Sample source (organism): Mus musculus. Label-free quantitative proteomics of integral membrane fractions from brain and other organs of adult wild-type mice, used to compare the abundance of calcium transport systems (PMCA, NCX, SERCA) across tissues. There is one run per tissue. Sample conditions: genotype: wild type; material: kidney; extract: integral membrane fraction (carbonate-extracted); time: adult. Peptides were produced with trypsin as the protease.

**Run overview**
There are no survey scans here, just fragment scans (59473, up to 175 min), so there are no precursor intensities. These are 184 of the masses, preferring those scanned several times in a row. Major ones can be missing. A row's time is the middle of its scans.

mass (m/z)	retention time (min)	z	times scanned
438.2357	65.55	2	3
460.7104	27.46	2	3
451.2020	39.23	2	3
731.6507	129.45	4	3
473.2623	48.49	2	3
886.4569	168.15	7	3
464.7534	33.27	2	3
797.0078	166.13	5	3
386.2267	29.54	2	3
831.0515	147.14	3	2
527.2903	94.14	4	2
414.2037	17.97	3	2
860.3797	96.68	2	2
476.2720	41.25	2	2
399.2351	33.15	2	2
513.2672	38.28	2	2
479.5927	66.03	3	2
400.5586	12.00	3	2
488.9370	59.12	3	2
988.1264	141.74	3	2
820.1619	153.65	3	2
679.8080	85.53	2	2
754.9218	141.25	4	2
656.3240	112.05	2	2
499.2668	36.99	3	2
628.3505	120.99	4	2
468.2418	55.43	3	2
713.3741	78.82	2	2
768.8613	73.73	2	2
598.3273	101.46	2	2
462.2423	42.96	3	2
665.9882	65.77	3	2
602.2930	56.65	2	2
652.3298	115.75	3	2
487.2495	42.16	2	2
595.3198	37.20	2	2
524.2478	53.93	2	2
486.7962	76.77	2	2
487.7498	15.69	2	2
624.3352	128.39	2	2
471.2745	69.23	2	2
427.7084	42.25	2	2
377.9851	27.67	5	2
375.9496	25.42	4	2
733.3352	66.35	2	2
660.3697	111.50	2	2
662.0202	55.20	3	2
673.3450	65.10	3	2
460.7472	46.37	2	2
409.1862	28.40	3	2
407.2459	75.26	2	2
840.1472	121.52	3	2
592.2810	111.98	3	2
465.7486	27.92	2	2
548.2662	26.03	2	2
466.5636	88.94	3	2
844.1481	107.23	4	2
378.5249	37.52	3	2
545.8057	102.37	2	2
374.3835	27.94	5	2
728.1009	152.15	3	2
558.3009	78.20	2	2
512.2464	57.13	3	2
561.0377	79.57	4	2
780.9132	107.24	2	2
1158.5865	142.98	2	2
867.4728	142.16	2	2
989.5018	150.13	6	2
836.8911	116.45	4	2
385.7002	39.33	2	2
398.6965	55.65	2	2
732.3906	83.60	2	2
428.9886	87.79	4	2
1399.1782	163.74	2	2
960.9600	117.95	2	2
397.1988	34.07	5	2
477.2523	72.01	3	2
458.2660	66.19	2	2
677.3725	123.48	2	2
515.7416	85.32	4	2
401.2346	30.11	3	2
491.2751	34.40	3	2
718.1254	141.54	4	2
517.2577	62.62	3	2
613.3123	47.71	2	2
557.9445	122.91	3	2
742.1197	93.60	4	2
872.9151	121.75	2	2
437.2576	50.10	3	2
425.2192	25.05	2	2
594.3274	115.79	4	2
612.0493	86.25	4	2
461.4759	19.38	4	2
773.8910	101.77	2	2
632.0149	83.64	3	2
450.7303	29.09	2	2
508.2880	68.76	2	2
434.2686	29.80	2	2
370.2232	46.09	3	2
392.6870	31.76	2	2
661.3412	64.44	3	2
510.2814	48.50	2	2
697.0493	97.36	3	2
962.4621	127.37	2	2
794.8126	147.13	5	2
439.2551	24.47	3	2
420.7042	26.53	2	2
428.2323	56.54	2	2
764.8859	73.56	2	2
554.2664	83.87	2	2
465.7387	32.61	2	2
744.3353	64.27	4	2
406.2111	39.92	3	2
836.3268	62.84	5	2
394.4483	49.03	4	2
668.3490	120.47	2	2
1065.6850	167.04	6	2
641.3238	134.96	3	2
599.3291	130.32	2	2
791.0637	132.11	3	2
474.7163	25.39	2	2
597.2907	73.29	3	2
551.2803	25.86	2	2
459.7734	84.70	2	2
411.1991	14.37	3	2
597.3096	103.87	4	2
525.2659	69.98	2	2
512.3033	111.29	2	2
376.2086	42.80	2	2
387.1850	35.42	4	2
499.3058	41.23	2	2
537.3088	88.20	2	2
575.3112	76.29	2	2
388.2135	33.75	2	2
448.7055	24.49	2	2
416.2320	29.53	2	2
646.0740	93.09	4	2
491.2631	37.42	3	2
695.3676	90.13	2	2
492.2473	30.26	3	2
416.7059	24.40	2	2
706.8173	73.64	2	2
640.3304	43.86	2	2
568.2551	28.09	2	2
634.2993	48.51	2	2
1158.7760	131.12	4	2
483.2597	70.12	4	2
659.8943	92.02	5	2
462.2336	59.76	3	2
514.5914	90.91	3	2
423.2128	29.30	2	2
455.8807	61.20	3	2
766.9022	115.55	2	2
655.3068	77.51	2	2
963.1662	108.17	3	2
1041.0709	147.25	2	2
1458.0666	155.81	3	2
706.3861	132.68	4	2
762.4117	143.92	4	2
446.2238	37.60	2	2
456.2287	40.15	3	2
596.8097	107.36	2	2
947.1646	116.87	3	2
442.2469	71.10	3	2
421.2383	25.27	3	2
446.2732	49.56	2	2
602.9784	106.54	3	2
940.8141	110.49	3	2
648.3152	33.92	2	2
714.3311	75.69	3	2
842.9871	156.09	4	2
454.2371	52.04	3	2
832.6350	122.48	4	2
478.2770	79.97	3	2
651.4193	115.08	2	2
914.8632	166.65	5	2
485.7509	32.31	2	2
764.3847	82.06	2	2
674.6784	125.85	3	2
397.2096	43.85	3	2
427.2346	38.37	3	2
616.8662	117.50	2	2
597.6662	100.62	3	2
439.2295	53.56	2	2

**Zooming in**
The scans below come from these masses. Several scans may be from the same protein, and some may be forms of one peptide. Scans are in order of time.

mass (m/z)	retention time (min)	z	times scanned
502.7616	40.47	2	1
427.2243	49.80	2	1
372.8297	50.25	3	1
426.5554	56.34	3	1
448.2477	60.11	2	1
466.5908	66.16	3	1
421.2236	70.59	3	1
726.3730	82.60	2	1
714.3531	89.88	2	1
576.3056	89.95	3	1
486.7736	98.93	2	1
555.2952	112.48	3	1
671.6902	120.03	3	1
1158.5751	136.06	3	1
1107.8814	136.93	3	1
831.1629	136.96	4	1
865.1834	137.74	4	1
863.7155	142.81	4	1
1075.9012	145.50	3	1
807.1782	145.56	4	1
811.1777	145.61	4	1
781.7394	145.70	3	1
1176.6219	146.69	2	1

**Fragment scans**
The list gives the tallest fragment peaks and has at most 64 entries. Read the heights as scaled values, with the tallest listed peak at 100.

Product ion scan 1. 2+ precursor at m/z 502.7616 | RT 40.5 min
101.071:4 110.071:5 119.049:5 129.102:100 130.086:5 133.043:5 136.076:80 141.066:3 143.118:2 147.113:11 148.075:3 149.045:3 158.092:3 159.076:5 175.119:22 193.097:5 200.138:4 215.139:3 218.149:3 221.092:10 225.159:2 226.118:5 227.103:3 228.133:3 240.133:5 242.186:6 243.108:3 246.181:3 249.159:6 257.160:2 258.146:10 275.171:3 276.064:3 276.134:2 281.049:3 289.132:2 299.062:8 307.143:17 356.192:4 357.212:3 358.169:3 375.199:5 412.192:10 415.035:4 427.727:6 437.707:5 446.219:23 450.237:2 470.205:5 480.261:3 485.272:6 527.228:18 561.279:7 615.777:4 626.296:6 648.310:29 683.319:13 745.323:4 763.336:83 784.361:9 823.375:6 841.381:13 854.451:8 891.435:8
Ions assigned: {"175.119": "y1", "375.199": "y3", "561.279": "y4", "648.310": "y5", "763.336": "y6", "891.435": "y7", "446.219": "y7^2+", "242.186": "b2", "357.212": "b3", "158.092": "y1-NH3", "358.169": "y3-NH3", "745.323": "y6-H2O", "437.707": "y7-NH3^2+", "225.159": "b2-NH3"}
Top candidate: LKDSWAER (very high)
Protein: Lanosterol 14-alpha demethylase (Cyp51a1, Q8K0C4)
Probably co-isolated: YGTGVGYC[Carbamidomethyl]K (2+, m/z 502.73): y1 147.113, b2 221.092, y2 307.143, y3 470.205, y4 527.228, y5 626.296, y6 683.319, y7 784.361, y8 841.381

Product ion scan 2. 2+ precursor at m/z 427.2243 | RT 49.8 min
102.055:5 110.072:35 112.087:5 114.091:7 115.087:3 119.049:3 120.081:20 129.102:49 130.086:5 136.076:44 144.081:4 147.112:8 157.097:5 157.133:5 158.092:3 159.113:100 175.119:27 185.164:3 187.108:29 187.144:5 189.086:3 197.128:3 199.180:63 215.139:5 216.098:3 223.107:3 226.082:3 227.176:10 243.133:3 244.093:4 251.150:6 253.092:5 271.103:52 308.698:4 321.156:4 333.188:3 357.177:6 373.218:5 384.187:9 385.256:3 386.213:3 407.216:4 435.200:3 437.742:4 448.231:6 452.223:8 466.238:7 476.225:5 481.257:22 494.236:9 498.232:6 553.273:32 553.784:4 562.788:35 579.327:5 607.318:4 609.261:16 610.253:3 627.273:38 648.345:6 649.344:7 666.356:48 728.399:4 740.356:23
Ions assigned: none
Top candidate: no confident match

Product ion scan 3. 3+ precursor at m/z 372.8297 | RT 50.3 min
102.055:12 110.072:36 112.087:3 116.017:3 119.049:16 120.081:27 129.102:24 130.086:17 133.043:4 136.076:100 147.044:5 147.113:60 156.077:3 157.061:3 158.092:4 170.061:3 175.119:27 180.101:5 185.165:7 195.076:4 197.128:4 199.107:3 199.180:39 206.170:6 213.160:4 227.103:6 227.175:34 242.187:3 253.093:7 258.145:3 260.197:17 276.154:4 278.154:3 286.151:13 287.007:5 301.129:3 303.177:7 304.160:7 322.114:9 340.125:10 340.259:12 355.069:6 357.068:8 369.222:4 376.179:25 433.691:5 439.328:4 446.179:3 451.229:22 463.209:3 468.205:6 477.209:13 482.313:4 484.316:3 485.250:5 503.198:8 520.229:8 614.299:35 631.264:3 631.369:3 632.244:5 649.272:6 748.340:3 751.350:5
Ions assigned: {"175.119": "y1", "304.160": "y2", "451.229": "y3", "614.299": "y4", "751.350": "y5", "376.179": "y5^2+", "433.691": "y6^2+", "477.209": "y7^2+", "158.092": "y1-NH3", "286.151": "y2-H2O", "468.205": "y7-H2O^2+", "253.093": "internal-DH", "301.129": "internal-HY", "322.114": "internal-SDH-H2O", "340.125": "internal-SDH", "102.055": "imm. E", "110.072": "imm. H", "112.087": "imm. R-NH3", "120.081": "imm. F", "136.076": "imm. Y"}
Top candidate: YSDHYFER (very high)
Protein: Alpha-N-acetylgalactosaminide alpha-2,6-sialyltransferase 2 (St6galnac2, P70277)

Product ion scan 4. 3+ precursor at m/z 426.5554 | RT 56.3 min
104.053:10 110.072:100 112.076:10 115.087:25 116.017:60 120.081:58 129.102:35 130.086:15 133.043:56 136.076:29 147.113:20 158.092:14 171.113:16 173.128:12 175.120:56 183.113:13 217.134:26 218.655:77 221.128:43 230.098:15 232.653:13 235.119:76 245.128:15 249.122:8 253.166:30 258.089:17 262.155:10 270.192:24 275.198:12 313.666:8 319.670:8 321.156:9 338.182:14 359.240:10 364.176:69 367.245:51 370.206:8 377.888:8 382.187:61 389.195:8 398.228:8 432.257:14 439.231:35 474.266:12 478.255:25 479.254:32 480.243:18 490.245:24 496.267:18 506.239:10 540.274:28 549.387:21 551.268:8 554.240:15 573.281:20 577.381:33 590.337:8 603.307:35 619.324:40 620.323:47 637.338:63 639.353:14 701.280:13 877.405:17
Ions assigned: {"175.120": "y1", "554.240": "y4", "701.280": "y5", "270.192": "b2", "367.245": "b3", "232.653": "b4^2+", "577.381": "b5", "158.092": "y1-NH3", "389.195": "y3-CH4SO", "490.245": "y4-CH4SO", "253.166": "b2-NH3", "549.387": "a5", "104.053": "imm. M"}
Top candidate: LRPPIM[Oxidation]TM[Oxidation]MR (low); alternatively LRPPIM[Oxidation]TMM[Oxidation]R (low)
The site of the modification is ambiguous.
Protein: Lanosterol 14-alpha demethylase (Cyp51a1, Q8K0C4)

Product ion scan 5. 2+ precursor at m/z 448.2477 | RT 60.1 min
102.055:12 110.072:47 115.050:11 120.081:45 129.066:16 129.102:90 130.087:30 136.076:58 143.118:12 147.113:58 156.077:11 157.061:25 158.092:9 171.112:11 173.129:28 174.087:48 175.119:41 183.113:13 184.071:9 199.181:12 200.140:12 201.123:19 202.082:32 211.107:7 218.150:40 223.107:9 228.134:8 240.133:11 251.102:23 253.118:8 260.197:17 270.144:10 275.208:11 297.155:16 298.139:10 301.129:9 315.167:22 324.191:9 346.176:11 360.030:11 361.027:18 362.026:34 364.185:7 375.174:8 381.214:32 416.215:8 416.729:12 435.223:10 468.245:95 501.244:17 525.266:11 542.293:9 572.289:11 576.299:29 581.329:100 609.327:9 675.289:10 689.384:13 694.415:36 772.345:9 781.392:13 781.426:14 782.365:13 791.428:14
Ions assigned: {"147.113": "y1", "218.150": "y2", "381.214": "y3", "468.245": "y4", "581.329": "y5", "694.415": "y6", "202.082": "b2", "315.167": "b3", "129.102": "y1-H2O", "130.087": "y1-NH3", "200.140": "y2-H2O", "201.123": "y2-NH3", "364.185": "y3-NH3", "184.071": "b2-H2O", "297.155": "b3-H2O", "298.139": "b3-NH3", "174.087": "a2", "223.107": "internal-SY-CO", "251.102": "internal-SY", "435.223": "internal-ISYA", "136.076": "imm. Y"}
Top candidate: NSLISYAK (very high)
Protein: Alpha-N-acetylgalactosaminide alpha-2,6-sialyltransferase 2 (St6galnac2, P70277)

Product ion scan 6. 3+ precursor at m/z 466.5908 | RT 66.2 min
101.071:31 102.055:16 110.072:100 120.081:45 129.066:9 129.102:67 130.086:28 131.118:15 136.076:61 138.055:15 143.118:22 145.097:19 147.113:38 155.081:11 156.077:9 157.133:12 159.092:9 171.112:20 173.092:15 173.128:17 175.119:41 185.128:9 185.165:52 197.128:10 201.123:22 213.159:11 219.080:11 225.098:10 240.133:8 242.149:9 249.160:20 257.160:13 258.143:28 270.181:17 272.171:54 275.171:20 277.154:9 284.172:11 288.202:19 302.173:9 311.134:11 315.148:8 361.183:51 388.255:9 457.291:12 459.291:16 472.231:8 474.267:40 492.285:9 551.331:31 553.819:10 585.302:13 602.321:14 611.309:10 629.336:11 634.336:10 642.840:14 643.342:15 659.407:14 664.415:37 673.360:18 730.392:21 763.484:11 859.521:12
Ions assigned: {"147.113": "y1", "275.171": "y2", "388.255": "y3", "459.291": "y4", "659.407": "y6", "859.521": "y8", "642.840": "y11^2+", "129.102": "y1-H2O", "130.086": "y1-NH3", "257.160": "y2-H2O", "258.143": "y2-NH3", "553.819": "y10-H2O^2+", "101.071": "imm. Q", "110.072": "imm. H", "643.342": "y11^2+ M+1"}
Top candidate: LC[Carbamidomethyl]QHSLSLAIQK (very high)
Protein: Alpha-N-acetylgalactosaminide alpha-2,6-sialyltransferase 2 (St6galnac2, P70277)
Probably co-isolated: IYYGTEAQIGER (3+, m/z 467.23): y1 175.119, b2 277.154, y3 361.183, y4 474.267, y5 602.321, y6 673.360

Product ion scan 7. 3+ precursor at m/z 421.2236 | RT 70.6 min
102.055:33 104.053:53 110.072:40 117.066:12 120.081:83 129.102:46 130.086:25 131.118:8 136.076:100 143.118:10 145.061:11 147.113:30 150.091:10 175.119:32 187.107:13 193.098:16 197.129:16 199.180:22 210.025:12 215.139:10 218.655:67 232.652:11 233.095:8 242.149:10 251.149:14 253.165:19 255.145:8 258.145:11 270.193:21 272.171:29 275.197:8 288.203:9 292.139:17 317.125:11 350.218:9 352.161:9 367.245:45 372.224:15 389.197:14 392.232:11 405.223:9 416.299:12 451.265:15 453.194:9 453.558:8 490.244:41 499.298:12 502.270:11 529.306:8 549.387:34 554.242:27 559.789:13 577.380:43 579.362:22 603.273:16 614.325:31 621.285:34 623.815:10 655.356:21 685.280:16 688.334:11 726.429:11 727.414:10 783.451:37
Ions assigned: {"175.119": "y1", "453.194": "y3", "554.242": "y4", "685.280": "y5", "270.193": "b2", "367.245": "b3", "232.652": "b4^2+", "577.380": "b5", "389.197": "y3-CH4SO", "490.244": "y4-CH4SO", "621.285": "y5-CH4SO", "253.165": "b2-NH3", "350.218": "b3-NH3", "549.387": "a5", "104.053": "imm. M"}
Top candidate: LRPPIMTMM[Oxidation]R (low); alternatively LRPPIMTM[Oxidation]MR (low)
The site of the modification is ambiguous.
Protein: Lanosterol 14-alpha demethylase (Cyp51a1, Q8K0C4)

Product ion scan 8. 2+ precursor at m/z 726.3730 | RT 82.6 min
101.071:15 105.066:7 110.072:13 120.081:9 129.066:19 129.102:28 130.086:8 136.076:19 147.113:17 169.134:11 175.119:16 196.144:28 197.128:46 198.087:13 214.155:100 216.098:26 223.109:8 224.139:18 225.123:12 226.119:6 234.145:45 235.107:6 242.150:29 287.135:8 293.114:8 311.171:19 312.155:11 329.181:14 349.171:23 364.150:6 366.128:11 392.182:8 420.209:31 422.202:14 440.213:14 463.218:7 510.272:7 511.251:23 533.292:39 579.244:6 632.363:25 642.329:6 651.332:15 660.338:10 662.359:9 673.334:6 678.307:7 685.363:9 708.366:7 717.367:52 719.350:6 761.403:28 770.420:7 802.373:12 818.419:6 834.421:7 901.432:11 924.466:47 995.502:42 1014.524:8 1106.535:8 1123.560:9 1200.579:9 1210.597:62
Ions assigned: {"147.113": "y1", "234.145": "y2", "349.171": "y3", "420.209": "y4", "533.292": "y5", "632.363": "y6", "761.403": "y7", "924.466": "y8", "995.502": "y9", "1123.560": "y10", "1210.597": "y11", "242.150": "b2", "329.181": "b3", "129.102": "y1-H2O", "130.086": "y1-NH3", "1106.535": "y10-NH3", "224.139": "b2-H2O", "225.123": "b2-NH3", "311.171": "b3-H2O", "312.155": "b3-NH3", "440.213": "b4-NH3", "510.272": "b5-H2O", "511.251": "b5-NH3", "673.334": "b6-H2O", "802.373": "b7-H2O", "901.432": "b8-H2O", "1014.524": "b9-H2O", "1200.579": "b11-H2O", "101.071": "a1", "214.155": "a2", "717.367": "precursor-H2O^2+", "198.087": "internal-SQ-H2O", "216.098": "internal-SQ", "235.107": "internal-AY", "287.135": "internal-SQA", "293.114": "internal-YE", "364.150": "internal-AYE", "392.182": "internal-YEV", "463.218": "internal-AYEV", "136.076": "imm. Y"}
Top candidate: QISQAYEVLADSK (very high)
Protein: DnaJ homolog subfamily A member 1 (Dnaja1, P63037)

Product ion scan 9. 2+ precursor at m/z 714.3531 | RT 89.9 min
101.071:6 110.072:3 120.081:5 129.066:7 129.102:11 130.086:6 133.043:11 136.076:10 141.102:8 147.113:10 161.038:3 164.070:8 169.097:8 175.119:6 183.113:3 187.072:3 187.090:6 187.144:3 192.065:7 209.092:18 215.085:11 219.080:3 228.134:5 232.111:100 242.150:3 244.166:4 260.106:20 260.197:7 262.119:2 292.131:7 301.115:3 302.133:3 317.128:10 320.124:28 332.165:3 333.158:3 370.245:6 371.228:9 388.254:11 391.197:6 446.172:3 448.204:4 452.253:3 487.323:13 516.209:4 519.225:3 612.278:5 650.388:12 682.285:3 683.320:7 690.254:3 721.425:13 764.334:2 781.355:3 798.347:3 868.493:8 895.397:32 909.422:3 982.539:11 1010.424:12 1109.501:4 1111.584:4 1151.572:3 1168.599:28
Ions assigned: {"147.113": "y1", "260.197": "y2", "388.254": "y3", "487.323": "y4", "650.388": "y5", "721.425": "y6", "868.493": "y7", "982.539": "y8", "1111.584": "y9", "1168.599": "y10", "260.106": "b2", "317.128": "b3", "446.172": "b4", "129.102": "y1-H2O", "130.086": "y1-NH3", "370.245": "y3-H2O", "371.228": "y3-NH3", "1151.572": "y10-NH3", "690.254": "b6-NH3", "133.043": "a1", "232.111": "a2", "187.072": "internal-GE", "228.134": "internal-VQ", "242.150": "internal-QI", "262.119": "internal-NF", "301.115": "internal-GEN", "333.158": "internal-NFA", "391.197": "internal-YVQ", "101.071": "imm. Q", "120.081": "imm. F", "136.076": "imm. Y"}
Top candidate: C[Carbamidomethyl]VGENFAYVQIK (very high)
Protein: Lanosterol 14-alpha demethylase (Cyp51a1, Q8K0C4)

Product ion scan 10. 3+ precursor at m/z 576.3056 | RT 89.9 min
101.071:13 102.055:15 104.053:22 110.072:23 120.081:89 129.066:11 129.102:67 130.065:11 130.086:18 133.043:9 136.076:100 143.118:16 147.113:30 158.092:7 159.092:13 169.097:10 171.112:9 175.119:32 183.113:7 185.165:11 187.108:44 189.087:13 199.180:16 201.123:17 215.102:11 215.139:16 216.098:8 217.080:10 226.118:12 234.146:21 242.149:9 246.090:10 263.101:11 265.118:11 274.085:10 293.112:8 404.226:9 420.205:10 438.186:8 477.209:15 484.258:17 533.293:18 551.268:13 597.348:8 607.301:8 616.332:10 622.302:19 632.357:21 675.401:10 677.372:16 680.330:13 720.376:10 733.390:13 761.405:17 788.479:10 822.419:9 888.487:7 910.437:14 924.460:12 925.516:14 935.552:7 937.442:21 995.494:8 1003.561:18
Against scan 8, the neutral mass is about 275.16 Da heavier. The peaks in common include that scan's y1, y2, y4, y5, y6, y7, y8 and y9.
Ions assigned: {"147.113": "y1", "234.146": "y2", "420.205": "y4", "533.293": "y5", "632.357": "y6", "761.405": "y7", "924.460": "y8", "995.494": "y9", "404.226": "b3", "129.102": "y1-H2O", "130.086": "y1-NH3", "101.071": "imm. Q", "102.055": "imm. E", "120.081": "imm. F", "136.076": "imm. Y"}
Top candidate: FKQISQAYEVLADSK (very high)
Protein: DnaJ homolog subfamily A member 1 (Dnaja1, P63037)
Probably co-isolated: DVDSLALC[Carbamidomethyl]MK (2+, m/z 576.28): b2 215.102, y4 551.268, y5 622.302, y7 822.419, y8 937.442

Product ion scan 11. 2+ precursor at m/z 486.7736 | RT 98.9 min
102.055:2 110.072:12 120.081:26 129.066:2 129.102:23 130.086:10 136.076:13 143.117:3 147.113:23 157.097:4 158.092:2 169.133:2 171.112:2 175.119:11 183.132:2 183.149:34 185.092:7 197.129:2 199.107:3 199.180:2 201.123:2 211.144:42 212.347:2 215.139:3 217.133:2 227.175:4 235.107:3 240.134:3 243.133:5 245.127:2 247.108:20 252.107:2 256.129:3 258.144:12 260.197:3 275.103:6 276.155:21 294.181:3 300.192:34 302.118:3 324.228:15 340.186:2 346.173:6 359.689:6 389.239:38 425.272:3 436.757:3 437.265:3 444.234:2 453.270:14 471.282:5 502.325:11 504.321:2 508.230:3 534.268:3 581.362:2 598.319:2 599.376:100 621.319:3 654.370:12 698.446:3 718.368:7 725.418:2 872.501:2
Ions assigned: {"147.113": "y1", "276.155": "y2", "389.239": "y3", "502.325": "y4", "599.376": "y5", "300.192": "y5^2+", "698.446": "y6", "275.103": "b2", "129.102": "y1-H2O", "130.086": "y1-NH3", "258.144": "y2-H2O", "581.362": "y5-H2O", "247.108": "a2", "346.173": "a3", "169.133": "internal-VP-CO", "183.149": "internal-PI-CO", "197.129": "internal-VP", "199.180": "internal-II-CO", "211.144": "internal-PI", "215.139": "internal-IE-CO", "227.175": "internal-II", "243.133": "internal-IE", "324.228": "internal-PII", "453.270": "internal-PIIE", "102.055": "imm. E", "136.076": "imm. Y"}
Top candidate: [Gln->pyro-Glu]-QYVPIIEK (very high)
Protein: Lanosterol 14-alpha demethylase (Cyp51a1, Q8K0C4)

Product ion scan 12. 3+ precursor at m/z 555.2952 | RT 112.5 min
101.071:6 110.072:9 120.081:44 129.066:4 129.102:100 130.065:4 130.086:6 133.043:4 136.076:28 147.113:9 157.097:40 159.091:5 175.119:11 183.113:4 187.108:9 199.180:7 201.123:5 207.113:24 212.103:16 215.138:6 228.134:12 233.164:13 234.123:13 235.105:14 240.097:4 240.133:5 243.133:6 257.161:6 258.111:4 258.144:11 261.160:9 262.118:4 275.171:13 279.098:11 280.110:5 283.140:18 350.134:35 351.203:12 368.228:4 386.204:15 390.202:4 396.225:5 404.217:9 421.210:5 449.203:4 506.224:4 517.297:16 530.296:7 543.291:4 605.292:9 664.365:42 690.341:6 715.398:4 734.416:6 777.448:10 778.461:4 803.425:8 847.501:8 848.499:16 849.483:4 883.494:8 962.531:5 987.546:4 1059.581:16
Ions assigned: {"147.113": "y1", "275.171": "y2", "404.217": "y3", "517.297": "y4", "664.365": "y5", "777.448": "y6", "962.531": "y8", "1059.581": "y9", "530.296": "y9^2+", "157.097": "b2", "228.134": "b3", "506.224": "b5", "605.292": "b6", "130.086": "y1-NH3", "257.161": "y2-H2O", "258.144": "y2-NH3", "386.204": "y3-H2O", "129.102": "a2", "212.103": "internal-PN", "215.138": "internal-LE-CO", "233.164": "internal-IF-CO", "243.133": "internal-LE", "261.160": "internal-IF", "279.098": "internal-YD", "283.140": "internal-PNA", "350.134": "internal-AYD", "390.202": "internal-FLE", "396.225": "internal-PNAI", "449.203": "internal-VAYD", "543.291": "internal-PNAIF", "101.071": "imm. Q", "120.081": "imm. F", "136.076": "imm. Y"}
Top candidate: GVAYDVPNAIFLEQK (very high)
Protein: Lanosterol 14-alpha demethylase (Cyp51a1, Q8K0C4)

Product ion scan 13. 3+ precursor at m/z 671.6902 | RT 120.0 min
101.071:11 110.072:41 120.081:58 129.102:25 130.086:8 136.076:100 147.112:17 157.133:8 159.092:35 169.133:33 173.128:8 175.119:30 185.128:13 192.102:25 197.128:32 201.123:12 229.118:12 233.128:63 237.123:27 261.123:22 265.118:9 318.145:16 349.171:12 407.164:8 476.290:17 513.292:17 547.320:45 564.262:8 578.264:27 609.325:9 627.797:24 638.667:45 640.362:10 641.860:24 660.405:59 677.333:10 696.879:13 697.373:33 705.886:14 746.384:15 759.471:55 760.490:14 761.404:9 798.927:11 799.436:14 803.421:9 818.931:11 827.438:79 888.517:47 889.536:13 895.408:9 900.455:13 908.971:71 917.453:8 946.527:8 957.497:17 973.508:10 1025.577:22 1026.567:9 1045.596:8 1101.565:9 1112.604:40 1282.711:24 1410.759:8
Ions assigned: {"175.119": "y1", "547.320": "y5", "660.405": "y6", "759.471": "y7", "888.517": "y8", "1025.577": "y9", "513.292": "y9^2+", "1112.604": "y10", "1282.711": "y12", "641.860": "y12^2+", "1410.759": "y13", "705.886": "y13^2+", "798.927": "y14^2+", "827.438": "y15^2+", "908.971": "y16^2+", "957.497": "y17^2+", "638.667": "y17^3+", "197.128": "b2", "627.797": "b11^2+", "677.333": "b12^2+", "696.879": "y13-H2O^2+", "697.373": "y13-NH3^2+", "818.931": "y15-NH3^2+", "900.455": "y16-NH3^2+", "169.133": "a2", "157.133": "internal-IA-CO", "173.128": "internal-LS-CO", "185.128": "internal-IA", "201.123": "internal-LS", "229.118": "internal-EV", "233.128": "internal-PY-CO", "261.123": "internal-PY", "318.145": "internal-PYG", "101.071": "imm. Q", "110.072": "imm. H", "136.076": "imm. Y", "159.092": "imm. W"}
Top candidate: VPYGWQGLSHEVIASTLR (very high)
Protein: Alpha-N-acetylgalactosaminide alpha-2,6-sialyltransferase 2 (St6galnac2, P70277)

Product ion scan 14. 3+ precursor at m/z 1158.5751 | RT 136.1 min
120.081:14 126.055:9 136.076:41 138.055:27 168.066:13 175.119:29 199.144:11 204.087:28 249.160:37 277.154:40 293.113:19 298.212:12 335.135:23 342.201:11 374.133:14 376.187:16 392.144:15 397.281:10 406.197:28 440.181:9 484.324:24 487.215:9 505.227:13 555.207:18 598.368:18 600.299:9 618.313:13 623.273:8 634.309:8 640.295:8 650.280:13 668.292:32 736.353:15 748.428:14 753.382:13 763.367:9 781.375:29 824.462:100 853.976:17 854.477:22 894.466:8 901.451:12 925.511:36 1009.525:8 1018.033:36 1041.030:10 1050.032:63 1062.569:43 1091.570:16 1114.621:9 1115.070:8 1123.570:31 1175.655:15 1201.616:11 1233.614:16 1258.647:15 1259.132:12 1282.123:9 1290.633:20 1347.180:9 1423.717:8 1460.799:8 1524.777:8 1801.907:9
Ions assigned: {"175.119": "y1", "484.324": "y4", "598.368": "y5", "824.462": "y7", "925.511": "y8", "1062.569": "y9", "1175.655": "y10", "1524.777": "y13", "1801.907": "y15", "901.451": "y15^2+", "1050.032": "y18^2+", "1123.570": "y19^2+", "1233.614": "y21^2+", "1290.633": "y22^2+", "1347.180": "y23^2+", "277.154": "b2", "406.197": "b3", "668.292": "b5", "781.375": "b6", "894.466": "b7", "1018.033": "y18-CH4SO^2+", "1041.030": "y18-H2O^2+", "1091.570": "y19-CH4SO^2+", "1201.616": "y21-CH4SO^2+", "1282.123": "y22-NH3^2+", "650.280": "b5-H2O", "763.367": "b6-H2O", "249.160": "a2", "640.295": "a5", "753.382": "a6", "293.113": "internal-YE", "335.135": "internal-NGY", "342.201": "internal-DLI", "374.133": "internal-EFD-H2O", "376.187": "internal-FDL", "392.144": "internal-EFD", "440.181": "internal-YEF", "505.227": "internal-EFDL", "555.207": "internal-YEFD", "120.081": "imm. F", "136.076": "imm. Y"}
Top candidate: LYEFDLINGYFPTVNYTTM[Oxidation]IHTPENPVIR (very high)
Protein: Lanosterol 14-alpha demethylase (Cyp51a1, Q8K0C4)

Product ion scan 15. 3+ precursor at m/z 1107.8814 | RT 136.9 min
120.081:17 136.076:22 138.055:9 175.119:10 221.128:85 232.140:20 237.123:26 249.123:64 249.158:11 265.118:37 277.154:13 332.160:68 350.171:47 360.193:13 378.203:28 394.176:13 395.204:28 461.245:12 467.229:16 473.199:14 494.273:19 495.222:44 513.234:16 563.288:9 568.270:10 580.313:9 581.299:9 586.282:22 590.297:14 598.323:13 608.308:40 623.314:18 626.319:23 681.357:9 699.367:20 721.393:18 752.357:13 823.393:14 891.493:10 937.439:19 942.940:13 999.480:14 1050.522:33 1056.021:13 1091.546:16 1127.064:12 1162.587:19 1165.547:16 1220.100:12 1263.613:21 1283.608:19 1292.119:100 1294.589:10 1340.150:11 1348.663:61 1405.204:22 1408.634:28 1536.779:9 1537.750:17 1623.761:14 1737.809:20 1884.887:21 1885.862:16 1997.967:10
Ions assigned: {"175.119": "y1", "232.140": "y2", "395.204": "y3", "494.273": "y4", "623.314": "y5", "752.357": "y6", "823.393": "y7", "937.439": "y8", "1050.522": "y9", "1165.547": "y10", "1294.589": "y11", "1408.634": "y12", "1623.761": "y14", "1737.809": "y15", "1884.887": "y16", "942.940": "y16^2+", "1997.967": "y17", "999.480": "y17^2+", "1056.021": "y18^2+", "1091.546": "y19^2+", "1127.064": "y20^2+", "1162.587": "y21^2+", "1220.100": "y22^2+", "1263.613": "y23^2+", "1292.119": "y24^2+", "1348.663": "y25^2+", "1405.204": "y26^2+", "249.123": "b2", "350.171": "b3", "513.234": "b4", "626.319": "b5", "1283.608": "y24-NH3^2+", "1340.150": "y25-NH3^2+", "332.160": "b3-H2O", "495.222": "b4-H2O", "608.308": "b5-H2O", "721.393": "b6-H2O", "221.128": "a2", "598.323": "a5", "237.123": "internal-TY-CO", "249.158": "internal-YL-CO", "265.118": "internal-TY", "277.154": "internal-YL", "360.193": "internal-TYL-H2O", "378.203": "internal-TYL", "120.081": "imm. F", "136.076": "imm. Y"}
Top candidate: TFTYLLGSDAAALLFNSKNEDLNAEEVYGR (very high)
Protein: Lanosterol 14-alpha demethylase (Cyp51a1, Q8K0C4)

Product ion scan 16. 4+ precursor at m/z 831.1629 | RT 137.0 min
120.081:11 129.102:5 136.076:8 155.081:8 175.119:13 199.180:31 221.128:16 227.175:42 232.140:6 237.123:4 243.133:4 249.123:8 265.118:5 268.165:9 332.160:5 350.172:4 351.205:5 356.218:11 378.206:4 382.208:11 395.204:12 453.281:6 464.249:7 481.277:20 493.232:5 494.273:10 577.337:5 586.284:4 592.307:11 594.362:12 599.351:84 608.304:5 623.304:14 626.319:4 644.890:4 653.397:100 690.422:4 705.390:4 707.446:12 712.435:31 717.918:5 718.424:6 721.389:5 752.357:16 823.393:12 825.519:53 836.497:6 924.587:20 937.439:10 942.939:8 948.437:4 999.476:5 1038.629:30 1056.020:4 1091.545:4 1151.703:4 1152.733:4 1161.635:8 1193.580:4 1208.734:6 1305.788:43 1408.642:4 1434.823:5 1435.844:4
Same neutral mass as scan 15, at another charge and at about the same time. The peaks in common include that scan's y6, y7, y8, y12, y16^2+, y17^2+, y18^2+ and y19^2+.
Ions assigned: {"175.119": "y1", "232.140": "y2", "395.204": "y3", "494.273": "y4", "752.357": "y6", "823.393": "y7", "937.439": "y8", "1408.642": "y12", "942.939": "y16^2+", "999.476": "y17^2+", "1056.020": "y18^2+", "1091.545": "y19^2+", "249.123": "b2", "350.172": "b3", "626.319": "b5", "332.160": "b3-H2O", "608.304": "b5-H2O", "721.389": "b6-H2O", "1193.580": "b12-H2O", "221.128": "a2", "120.081": "imm. F", "136.076": "imm. Y"}
Top candidate: TFTYLLGSDAAALLFNSKNEDLNAEEVYGR (very high)
Protein: Lanosterol 14-alpha demethylase (Cyp51a1, Q8K0C4)

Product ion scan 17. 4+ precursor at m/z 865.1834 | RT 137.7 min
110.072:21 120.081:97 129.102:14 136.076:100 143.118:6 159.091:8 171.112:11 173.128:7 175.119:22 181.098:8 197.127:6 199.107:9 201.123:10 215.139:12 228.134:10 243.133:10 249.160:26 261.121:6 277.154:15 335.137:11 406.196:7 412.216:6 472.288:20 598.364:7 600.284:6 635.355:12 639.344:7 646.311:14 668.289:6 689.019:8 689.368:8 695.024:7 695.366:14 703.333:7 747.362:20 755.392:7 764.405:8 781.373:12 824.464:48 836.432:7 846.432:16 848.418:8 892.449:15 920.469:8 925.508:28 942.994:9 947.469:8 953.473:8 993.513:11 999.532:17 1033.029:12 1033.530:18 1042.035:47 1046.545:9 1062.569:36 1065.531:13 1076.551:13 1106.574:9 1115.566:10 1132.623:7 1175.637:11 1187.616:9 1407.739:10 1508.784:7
Compared with scan 14, this peptide measures about 16.00 Da lighter. The peaks in common include that scan's b5, b6, y1, y5, y7, y8, y9 and y10. Moved by the same mass, divided by the ion's charge: that scan's y13 to 1508.784, y18^2+ to 1042.035, y19^2+ to 1115.566.
Ions assigned: {"175.119": "y1", "598.364": "y5", "824.464": "y7", "925.508": "y8", "1062.569": "y9", "1175.637": "y10", "1407.739": "y12", "1508.784": "y13", "836.432": "y14^2+", "942.994": "y16^2+", "993.513": "y17^2+", "1042.035": "y18^2+", "695.024": "y18^3+", "1115.566": "y19^2+", "277.154": "b2", "406.196": "b3", "668.289": "b5", "781.373": "b6", "1065.531": "b9", "695.366": "y12-H2O^2+", "1033.029": "y18-H2O^2+", "1033.530": "y18-NH3^2+", "1106.574": "y19-H2O^2+", "249.160": "a2", "171.112": "internal-PT-CO", "173.128": "internal-TV-CO", "181.098": "internal-PT-H2O", "197.127": "internal-PV", "199.107": "internal-PT", "201.123": "internal-TV", "228.134": "internal-IN", "335.137": "internal-NGY", "412.216": "internal-PTVN", "110.072": "imm. H", "120.081": "imm. F", "136.076": "imm. Y"}
Top candidate: LYEFDLINGYFPTVNYTTMIHTPENPVIR (very high)
Protein: Lanosterol 14-alpha demethylase (Cyp51a1, Q8K0C4)

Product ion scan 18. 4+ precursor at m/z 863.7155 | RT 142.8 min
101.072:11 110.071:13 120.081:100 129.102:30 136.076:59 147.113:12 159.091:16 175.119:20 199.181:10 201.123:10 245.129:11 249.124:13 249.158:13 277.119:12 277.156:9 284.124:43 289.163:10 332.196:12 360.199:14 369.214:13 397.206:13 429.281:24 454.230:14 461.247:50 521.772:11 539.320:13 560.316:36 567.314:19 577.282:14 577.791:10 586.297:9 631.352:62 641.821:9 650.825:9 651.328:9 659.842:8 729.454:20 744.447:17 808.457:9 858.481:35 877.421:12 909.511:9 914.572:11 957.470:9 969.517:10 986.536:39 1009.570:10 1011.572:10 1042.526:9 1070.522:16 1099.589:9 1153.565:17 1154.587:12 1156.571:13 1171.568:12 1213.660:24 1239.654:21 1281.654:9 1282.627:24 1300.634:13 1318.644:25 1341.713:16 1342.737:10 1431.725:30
Ions assigned: {"175.119": "y1", "289.163": "y2", "360.199": "y3", "461.247": "y4", "560.316": "y5", "631.352": "y6", "744.447": "y7", "858.481": "y8", "986.536": "y9", "1213.660": "y11", "1341.713": "y12", "277.156": "b2", "1070.522": "b9", "1171.568": "b10", "586.297": "b10^2+", "1318.644": "b11", "1431.725": "b12", "969.517": "y9-NH3", "1153.565": "b10-H2O", "577.282": "b10-H2O^2+", "1300.634": "b11-H2O", "650.825": "b11-H2O^2+", "249.158": "a2", "1042.526": "a9", "201.123": "internal-LS", "249.124": "internal-TF", "284.124": "internal-PAD", "397.206": "internal-LPAD", "454.230": "internal-PADIG", "567.314": "internal-PADIGL", "101.072": "imm. Q", "110.071": "imm. H", "120.081": "imm. F", "136.076": "imm. Y", "651.328": "b11-H2O^2+ M+1"}
Top candidate: YLDLSHNNLTFLPADIGLLQNLQNLAVTANR (very high)
Protein: Volume-regulated anion channel subunit LRRC8A (Lrrc8a, Q80WG5)

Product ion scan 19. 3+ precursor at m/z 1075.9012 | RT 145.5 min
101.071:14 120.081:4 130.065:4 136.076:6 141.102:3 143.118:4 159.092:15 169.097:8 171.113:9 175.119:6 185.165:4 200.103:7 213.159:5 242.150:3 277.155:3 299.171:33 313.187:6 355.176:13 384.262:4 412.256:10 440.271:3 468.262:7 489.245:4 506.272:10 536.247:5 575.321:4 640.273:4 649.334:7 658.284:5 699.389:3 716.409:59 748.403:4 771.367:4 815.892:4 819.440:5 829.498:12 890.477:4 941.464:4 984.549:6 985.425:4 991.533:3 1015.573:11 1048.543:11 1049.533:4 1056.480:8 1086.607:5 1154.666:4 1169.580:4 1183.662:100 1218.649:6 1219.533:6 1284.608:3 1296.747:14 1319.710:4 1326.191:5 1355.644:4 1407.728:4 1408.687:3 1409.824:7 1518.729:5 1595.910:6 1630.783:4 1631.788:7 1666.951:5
Ions assigned: {"175.119": "y1", "506.272": "y4", "716.409": "y6", "829.498": "y7", "1015.573": "y8", "1086.607": "y9", "1183.662": "y10", "1296.747": "y11", "1409.824": "y12", "1595.910": "y13", "1666.951": "y14", "1326.191": "y24^2+", "1407.728": "y25^2+", "171.113": "b2", "299.171": "b3", "412.256": "b4", "575.321": "b5", "1630.783": "b16", "815.892": "b16^2+", "489.245": "y4-NH3", "699.389": "y6-NH3", "771.367": "b15-H2O^2+", "143.118": "a2", "384.262": "a4", "141.102": "internal-PA-CO", "169.097": "internal-PA", "200.103": "internal-AQ", "242.150": "internal-QL", "277.155": "internal-LY", "313.187": "internal-AQL", "355.176": "internal-PAW", "468.262": "internal-LPAW", "101.071": "imm. Q", "120.081": "imm. F", "136.076": "imm. Y", "159.092": "imm. W", "1631.788": "b16 M+1"}
Top candidate: VAQLYADLDGGFTHAAWLLPAWLPLPSFR (very high)
Protein: Lanosterol 14-alpha demethylase (Cyp51a1, Q8K0C4)
Probably co-isolated: SVC[Carbamidomethyl]ETVLMDFDALVQAQTGLGTAAVIVM[Oxidation]DR (3+, m/z 1076.20): y4 536.247, y5 649.334, y6 748.403, y7 819.440, y8 890.477, y10 1048.543, y12 1218.649

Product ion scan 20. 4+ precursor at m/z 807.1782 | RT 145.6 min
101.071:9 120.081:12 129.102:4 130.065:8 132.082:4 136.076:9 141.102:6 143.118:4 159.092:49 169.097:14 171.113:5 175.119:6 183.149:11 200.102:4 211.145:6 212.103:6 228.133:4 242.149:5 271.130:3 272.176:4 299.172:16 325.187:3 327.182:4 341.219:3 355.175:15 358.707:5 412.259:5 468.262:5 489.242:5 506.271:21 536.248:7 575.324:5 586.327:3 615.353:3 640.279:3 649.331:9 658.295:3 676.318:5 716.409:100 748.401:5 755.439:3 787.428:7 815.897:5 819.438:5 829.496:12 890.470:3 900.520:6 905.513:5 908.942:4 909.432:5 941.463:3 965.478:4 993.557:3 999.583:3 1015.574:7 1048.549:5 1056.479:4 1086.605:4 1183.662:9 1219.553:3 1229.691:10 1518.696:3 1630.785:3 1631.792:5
Same neutral mass as scan 19, in a different charge state and at about the same time. Shared peaks include scan 19's b16^2+, y1, y4, y6, y7, y8, y9 and y10.
Ions assigned: {"175.119": "y1", "506.271": "y4", "716.409": "y6", "358.707": "y6^2+", "829.496": "y7", "1015.574": "y8", "1086.605": "y9", "1183.662": "y10", "171.113": "b2", "299.172": "b3", "412.259": "b4", "575.324": "b5", "1630.785": "b16", "815.897": "b16^2+", "908.942": "b17^2+", "965.478": "b18^2+", "489.242": "y4-NH3", "143.118": "a2", "141.102": "internal-PA-CO", "169.097": "internal-PA", "183.149": "internal-LP-CO", "200.102": "internal-AQ", "211.145": "internal-LP", "242.149": "internal-QL", "355.175": "internal-PAW", "468.262": "internal-LPAW", "101.071": "imm. Q", "120.081": "imm. F", "136.076": "imm. Y", "159.092": "imm. W", "1631.792": "b16 M+1"}
Top candidate: VAQLYADLDGGFTHAAWLLPAWLPLPSFR (very high)
Protein: Lanosterol 14-alpha demethylase (Cyp51a1, Q8K0C4)
Probably co-isolated: SVC[Carbamidomethyl]ETVLMDFDALVQAQTGLGTAAVIVM[Oxidation]DR (4+, m/z 807.40): y4 536.248, y5 649.331, y6 748.401, y7 819.438, y10 1048.549

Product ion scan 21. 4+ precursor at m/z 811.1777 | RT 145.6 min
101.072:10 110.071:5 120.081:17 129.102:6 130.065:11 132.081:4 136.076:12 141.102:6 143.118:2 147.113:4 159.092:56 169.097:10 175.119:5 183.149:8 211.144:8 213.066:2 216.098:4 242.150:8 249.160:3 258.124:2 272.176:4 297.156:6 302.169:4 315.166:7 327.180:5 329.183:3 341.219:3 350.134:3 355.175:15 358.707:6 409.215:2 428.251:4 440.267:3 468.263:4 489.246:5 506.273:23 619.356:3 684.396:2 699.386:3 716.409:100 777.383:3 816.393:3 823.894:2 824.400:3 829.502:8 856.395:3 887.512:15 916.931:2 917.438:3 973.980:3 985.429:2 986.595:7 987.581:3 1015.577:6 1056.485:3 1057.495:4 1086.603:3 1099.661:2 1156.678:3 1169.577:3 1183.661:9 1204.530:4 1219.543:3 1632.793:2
Ions assigned: none
Top candidate: unassigned

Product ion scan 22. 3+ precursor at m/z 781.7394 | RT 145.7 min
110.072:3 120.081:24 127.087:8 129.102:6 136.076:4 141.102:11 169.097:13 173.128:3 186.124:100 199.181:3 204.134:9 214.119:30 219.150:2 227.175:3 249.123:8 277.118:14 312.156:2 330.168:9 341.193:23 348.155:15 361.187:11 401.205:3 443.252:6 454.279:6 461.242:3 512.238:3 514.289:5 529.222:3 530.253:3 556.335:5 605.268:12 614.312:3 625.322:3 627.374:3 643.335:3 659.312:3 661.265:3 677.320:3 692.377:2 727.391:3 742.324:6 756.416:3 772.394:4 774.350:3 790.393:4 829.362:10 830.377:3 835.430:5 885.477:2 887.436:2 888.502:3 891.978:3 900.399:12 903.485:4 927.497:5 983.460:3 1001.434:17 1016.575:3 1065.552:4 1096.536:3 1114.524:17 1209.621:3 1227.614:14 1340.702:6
Ions assigned: {"204.134": "y2", "341.193": "y3", "454.279": "y4", "605.268": "y5", "742.324": "y6", "829.362": "y7", "900.399": "y8", "1001.434": "y9", "1114.524": "y10", "1227.614": "y11", "614.312": "y11^2+", "1340.702": "y12", "727.391": "y13^2+", "835.430": "y15^2+", "891.978": "y16^2+", "927.497": "y17^2+", "1065.552": "y19^2+", "214.119": "b2", "361.187": "b3", "129.102": "y1-H2O", "1096.536": "y10-H2O", "1209.621": "y11-H2O", "186.124": "a2", "199.181": "internal-LI-CO", "227.175": "internal-LI", "249.123": "internal-FE-CO", "277.118": "internal-FE", "312.156": "internal-LSE-H2O", "330.168": "internal-LSE", "348.155": "internal-FEA", "401.205": "internal-EALS", "443.252": "internal-LSEL", "461.242": "internal-FEAL", "110.072": "imm. H", "120.081": "imm. F"}
Top candidate: NVFEALSELIILTASHC[Trioxidation]LHGK (high)
Protein: Lanosterol 14-alpha demethylase (Cyp51a1, Q8K0C4)

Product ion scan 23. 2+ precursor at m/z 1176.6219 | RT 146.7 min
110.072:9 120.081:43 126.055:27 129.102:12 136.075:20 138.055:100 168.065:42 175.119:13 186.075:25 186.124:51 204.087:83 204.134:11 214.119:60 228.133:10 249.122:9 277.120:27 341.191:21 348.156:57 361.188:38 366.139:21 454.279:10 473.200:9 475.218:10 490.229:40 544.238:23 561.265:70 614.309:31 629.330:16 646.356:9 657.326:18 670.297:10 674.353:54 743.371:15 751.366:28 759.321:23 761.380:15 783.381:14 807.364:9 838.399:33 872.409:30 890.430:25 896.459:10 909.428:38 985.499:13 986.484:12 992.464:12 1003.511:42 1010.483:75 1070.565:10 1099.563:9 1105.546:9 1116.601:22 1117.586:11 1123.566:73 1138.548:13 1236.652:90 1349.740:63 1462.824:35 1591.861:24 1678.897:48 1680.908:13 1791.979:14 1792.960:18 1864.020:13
Relative to scan 22, the neutral mass is about 9.03 Da heavier. The peaks in common include scan 22's b2, b3, y2, y3 and y4. Moved by the same mass: that scan's y5 to 614.309, y6 to 751.366, y7 to 838.399, y8 to 909.428, y9 to 1010.483.
Ions assigned: {"204.134": "y2", "341.191": "y3", "454.279": "y4", "614.309": "y5", "751.366": "y6", "838.399": "y7", "909.428": "y8", "1010.483": "y9", "1123.566": "y10", "1236.652": "y11", "1349.740": "y12", "1462.824": "y13", "1591.861": "y14", "1678.897": "y15", "1791.979": "y16", "214.119": "b2", "361.188": "b3", "490.229": "b4", "561.265": "b5", "674.353": "b6", "761.380": "b7", "890.430": "b8", "1003.511": "b9", "1116.601": "b10", "129.102": "y1-H2O", "992.464": "y9-H2O", "1105.546": "y10-H2O", "473.200": "b4-NH3", "544.238": "b5-NH3", "657.326": "b6-NH3", "743.371": "b7-H2O", "872.409": "b8-H2O", "985.499": "b9-H2O", "986.484": "b9-NH3", "1099.563": "b10-NH3", "186.124": "a2", "646.356": "a6", "249.122": "internal-FE-CO", "277.120": "internal-FE", "348.156": "internal-FEA", "110.072": "imm. H", "120.081": "imm. F"}
Top candidate: NVFEALSELIILTASHC[Carbamidomethyl]LHGK (very high)
Protein: Lanosterol 14-alpha demethylase (Cyp51a1, Q8K0C4)

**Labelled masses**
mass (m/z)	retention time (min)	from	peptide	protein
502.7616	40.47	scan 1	LKDSWAER	Cyp51a1
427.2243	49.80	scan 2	no label	-
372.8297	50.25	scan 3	YSDHYFER	St6galnac2
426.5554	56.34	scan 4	LRPPIM[Oxidation]TM[Oxidation]MR (site uncertain)	Cyp51a1
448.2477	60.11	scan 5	NSLISYAK	St6galnac2
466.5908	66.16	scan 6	LC[Carbamidomethyl]QHSLSLAIQK	St6galnac2
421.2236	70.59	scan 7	LRPPIMTMM[Oxidation]R (site uncertain)	Cyp51a1
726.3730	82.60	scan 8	QISQAYEVLADSK	Dnaja1
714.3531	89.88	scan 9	C[Carbamidomethyl]VGENFAYVQIK	Cyp51a1
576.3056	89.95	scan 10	FKQISQAYEVLADSK	Dnaja1
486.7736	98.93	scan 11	[Gln->pyro-Glu]-QYVPIIEK	Cyp51a1
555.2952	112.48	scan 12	GVAYDVPNAIFLEQK	Cyp51a1
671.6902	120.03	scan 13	VPYGWQGLSHEVIASTLR	St6galnac2
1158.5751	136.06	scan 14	LYEFDLINGYFPTVNYTTM[Oxidation]IHTPENPVIR	Cyp51a1
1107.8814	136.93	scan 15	TFTYLLGSDAAALLFNSKNEDLNAEEVYGR	Cyp51a1
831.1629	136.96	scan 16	TFTYLLGSDAAALLFNSKNEDLNAEEVYGR	Cyp51a1
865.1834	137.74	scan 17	LYEFDLINGYFPTVNYTTMIHTPENPVIR	Cyp51a1
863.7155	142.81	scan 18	YLDLSHNNLTFLPADIGLLQNLQNLAVTANR	Lrrc8a
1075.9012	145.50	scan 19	VAQLYADLDGGFTHAAWLLPAWLPLPSFR	Cyp51a1
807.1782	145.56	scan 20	VAQLYADLDGGFTHAAWLLPAWLPLPSFR	Cyp51a1
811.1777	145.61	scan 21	no label	-
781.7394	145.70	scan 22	NVFEALSELIILTASHC[Trioxidation]LHGK	Cyp51a1
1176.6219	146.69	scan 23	NVFEALSELIILTASHC[Carbamidomethyl]LHGK	Cyp51a1

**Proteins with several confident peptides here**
- Scans 1, 4, 7, 9, 11, 12, 14, 15, 16, 17, 19, 20, 22 and 23: 9 peptides of Lanosterol 14-alpha demethylase (Cyp51a1, Q8K0C4). These scans cover residues 104-133, 142-156, 170-177, 193-213, 223-251, 373-382, 411-418, 449-460 and 469-497 of its 503 residues.
- Scans 3, 5, 6 and 13: 4 peptides of Alpha-N-acetylgalactosaminide alpha-2,6-sialyltransferase 2 (St6galnac2, P70277). These scans cover residues 64-75, 109-126, 205-212 and 332-339 of its 373 residues.
- Scans 8 and 10: 2 peptides of DnaJ homolog subfamily A member 1 (Dnaja1, P63037). These scans cover residues 45-59 of its 397 residues.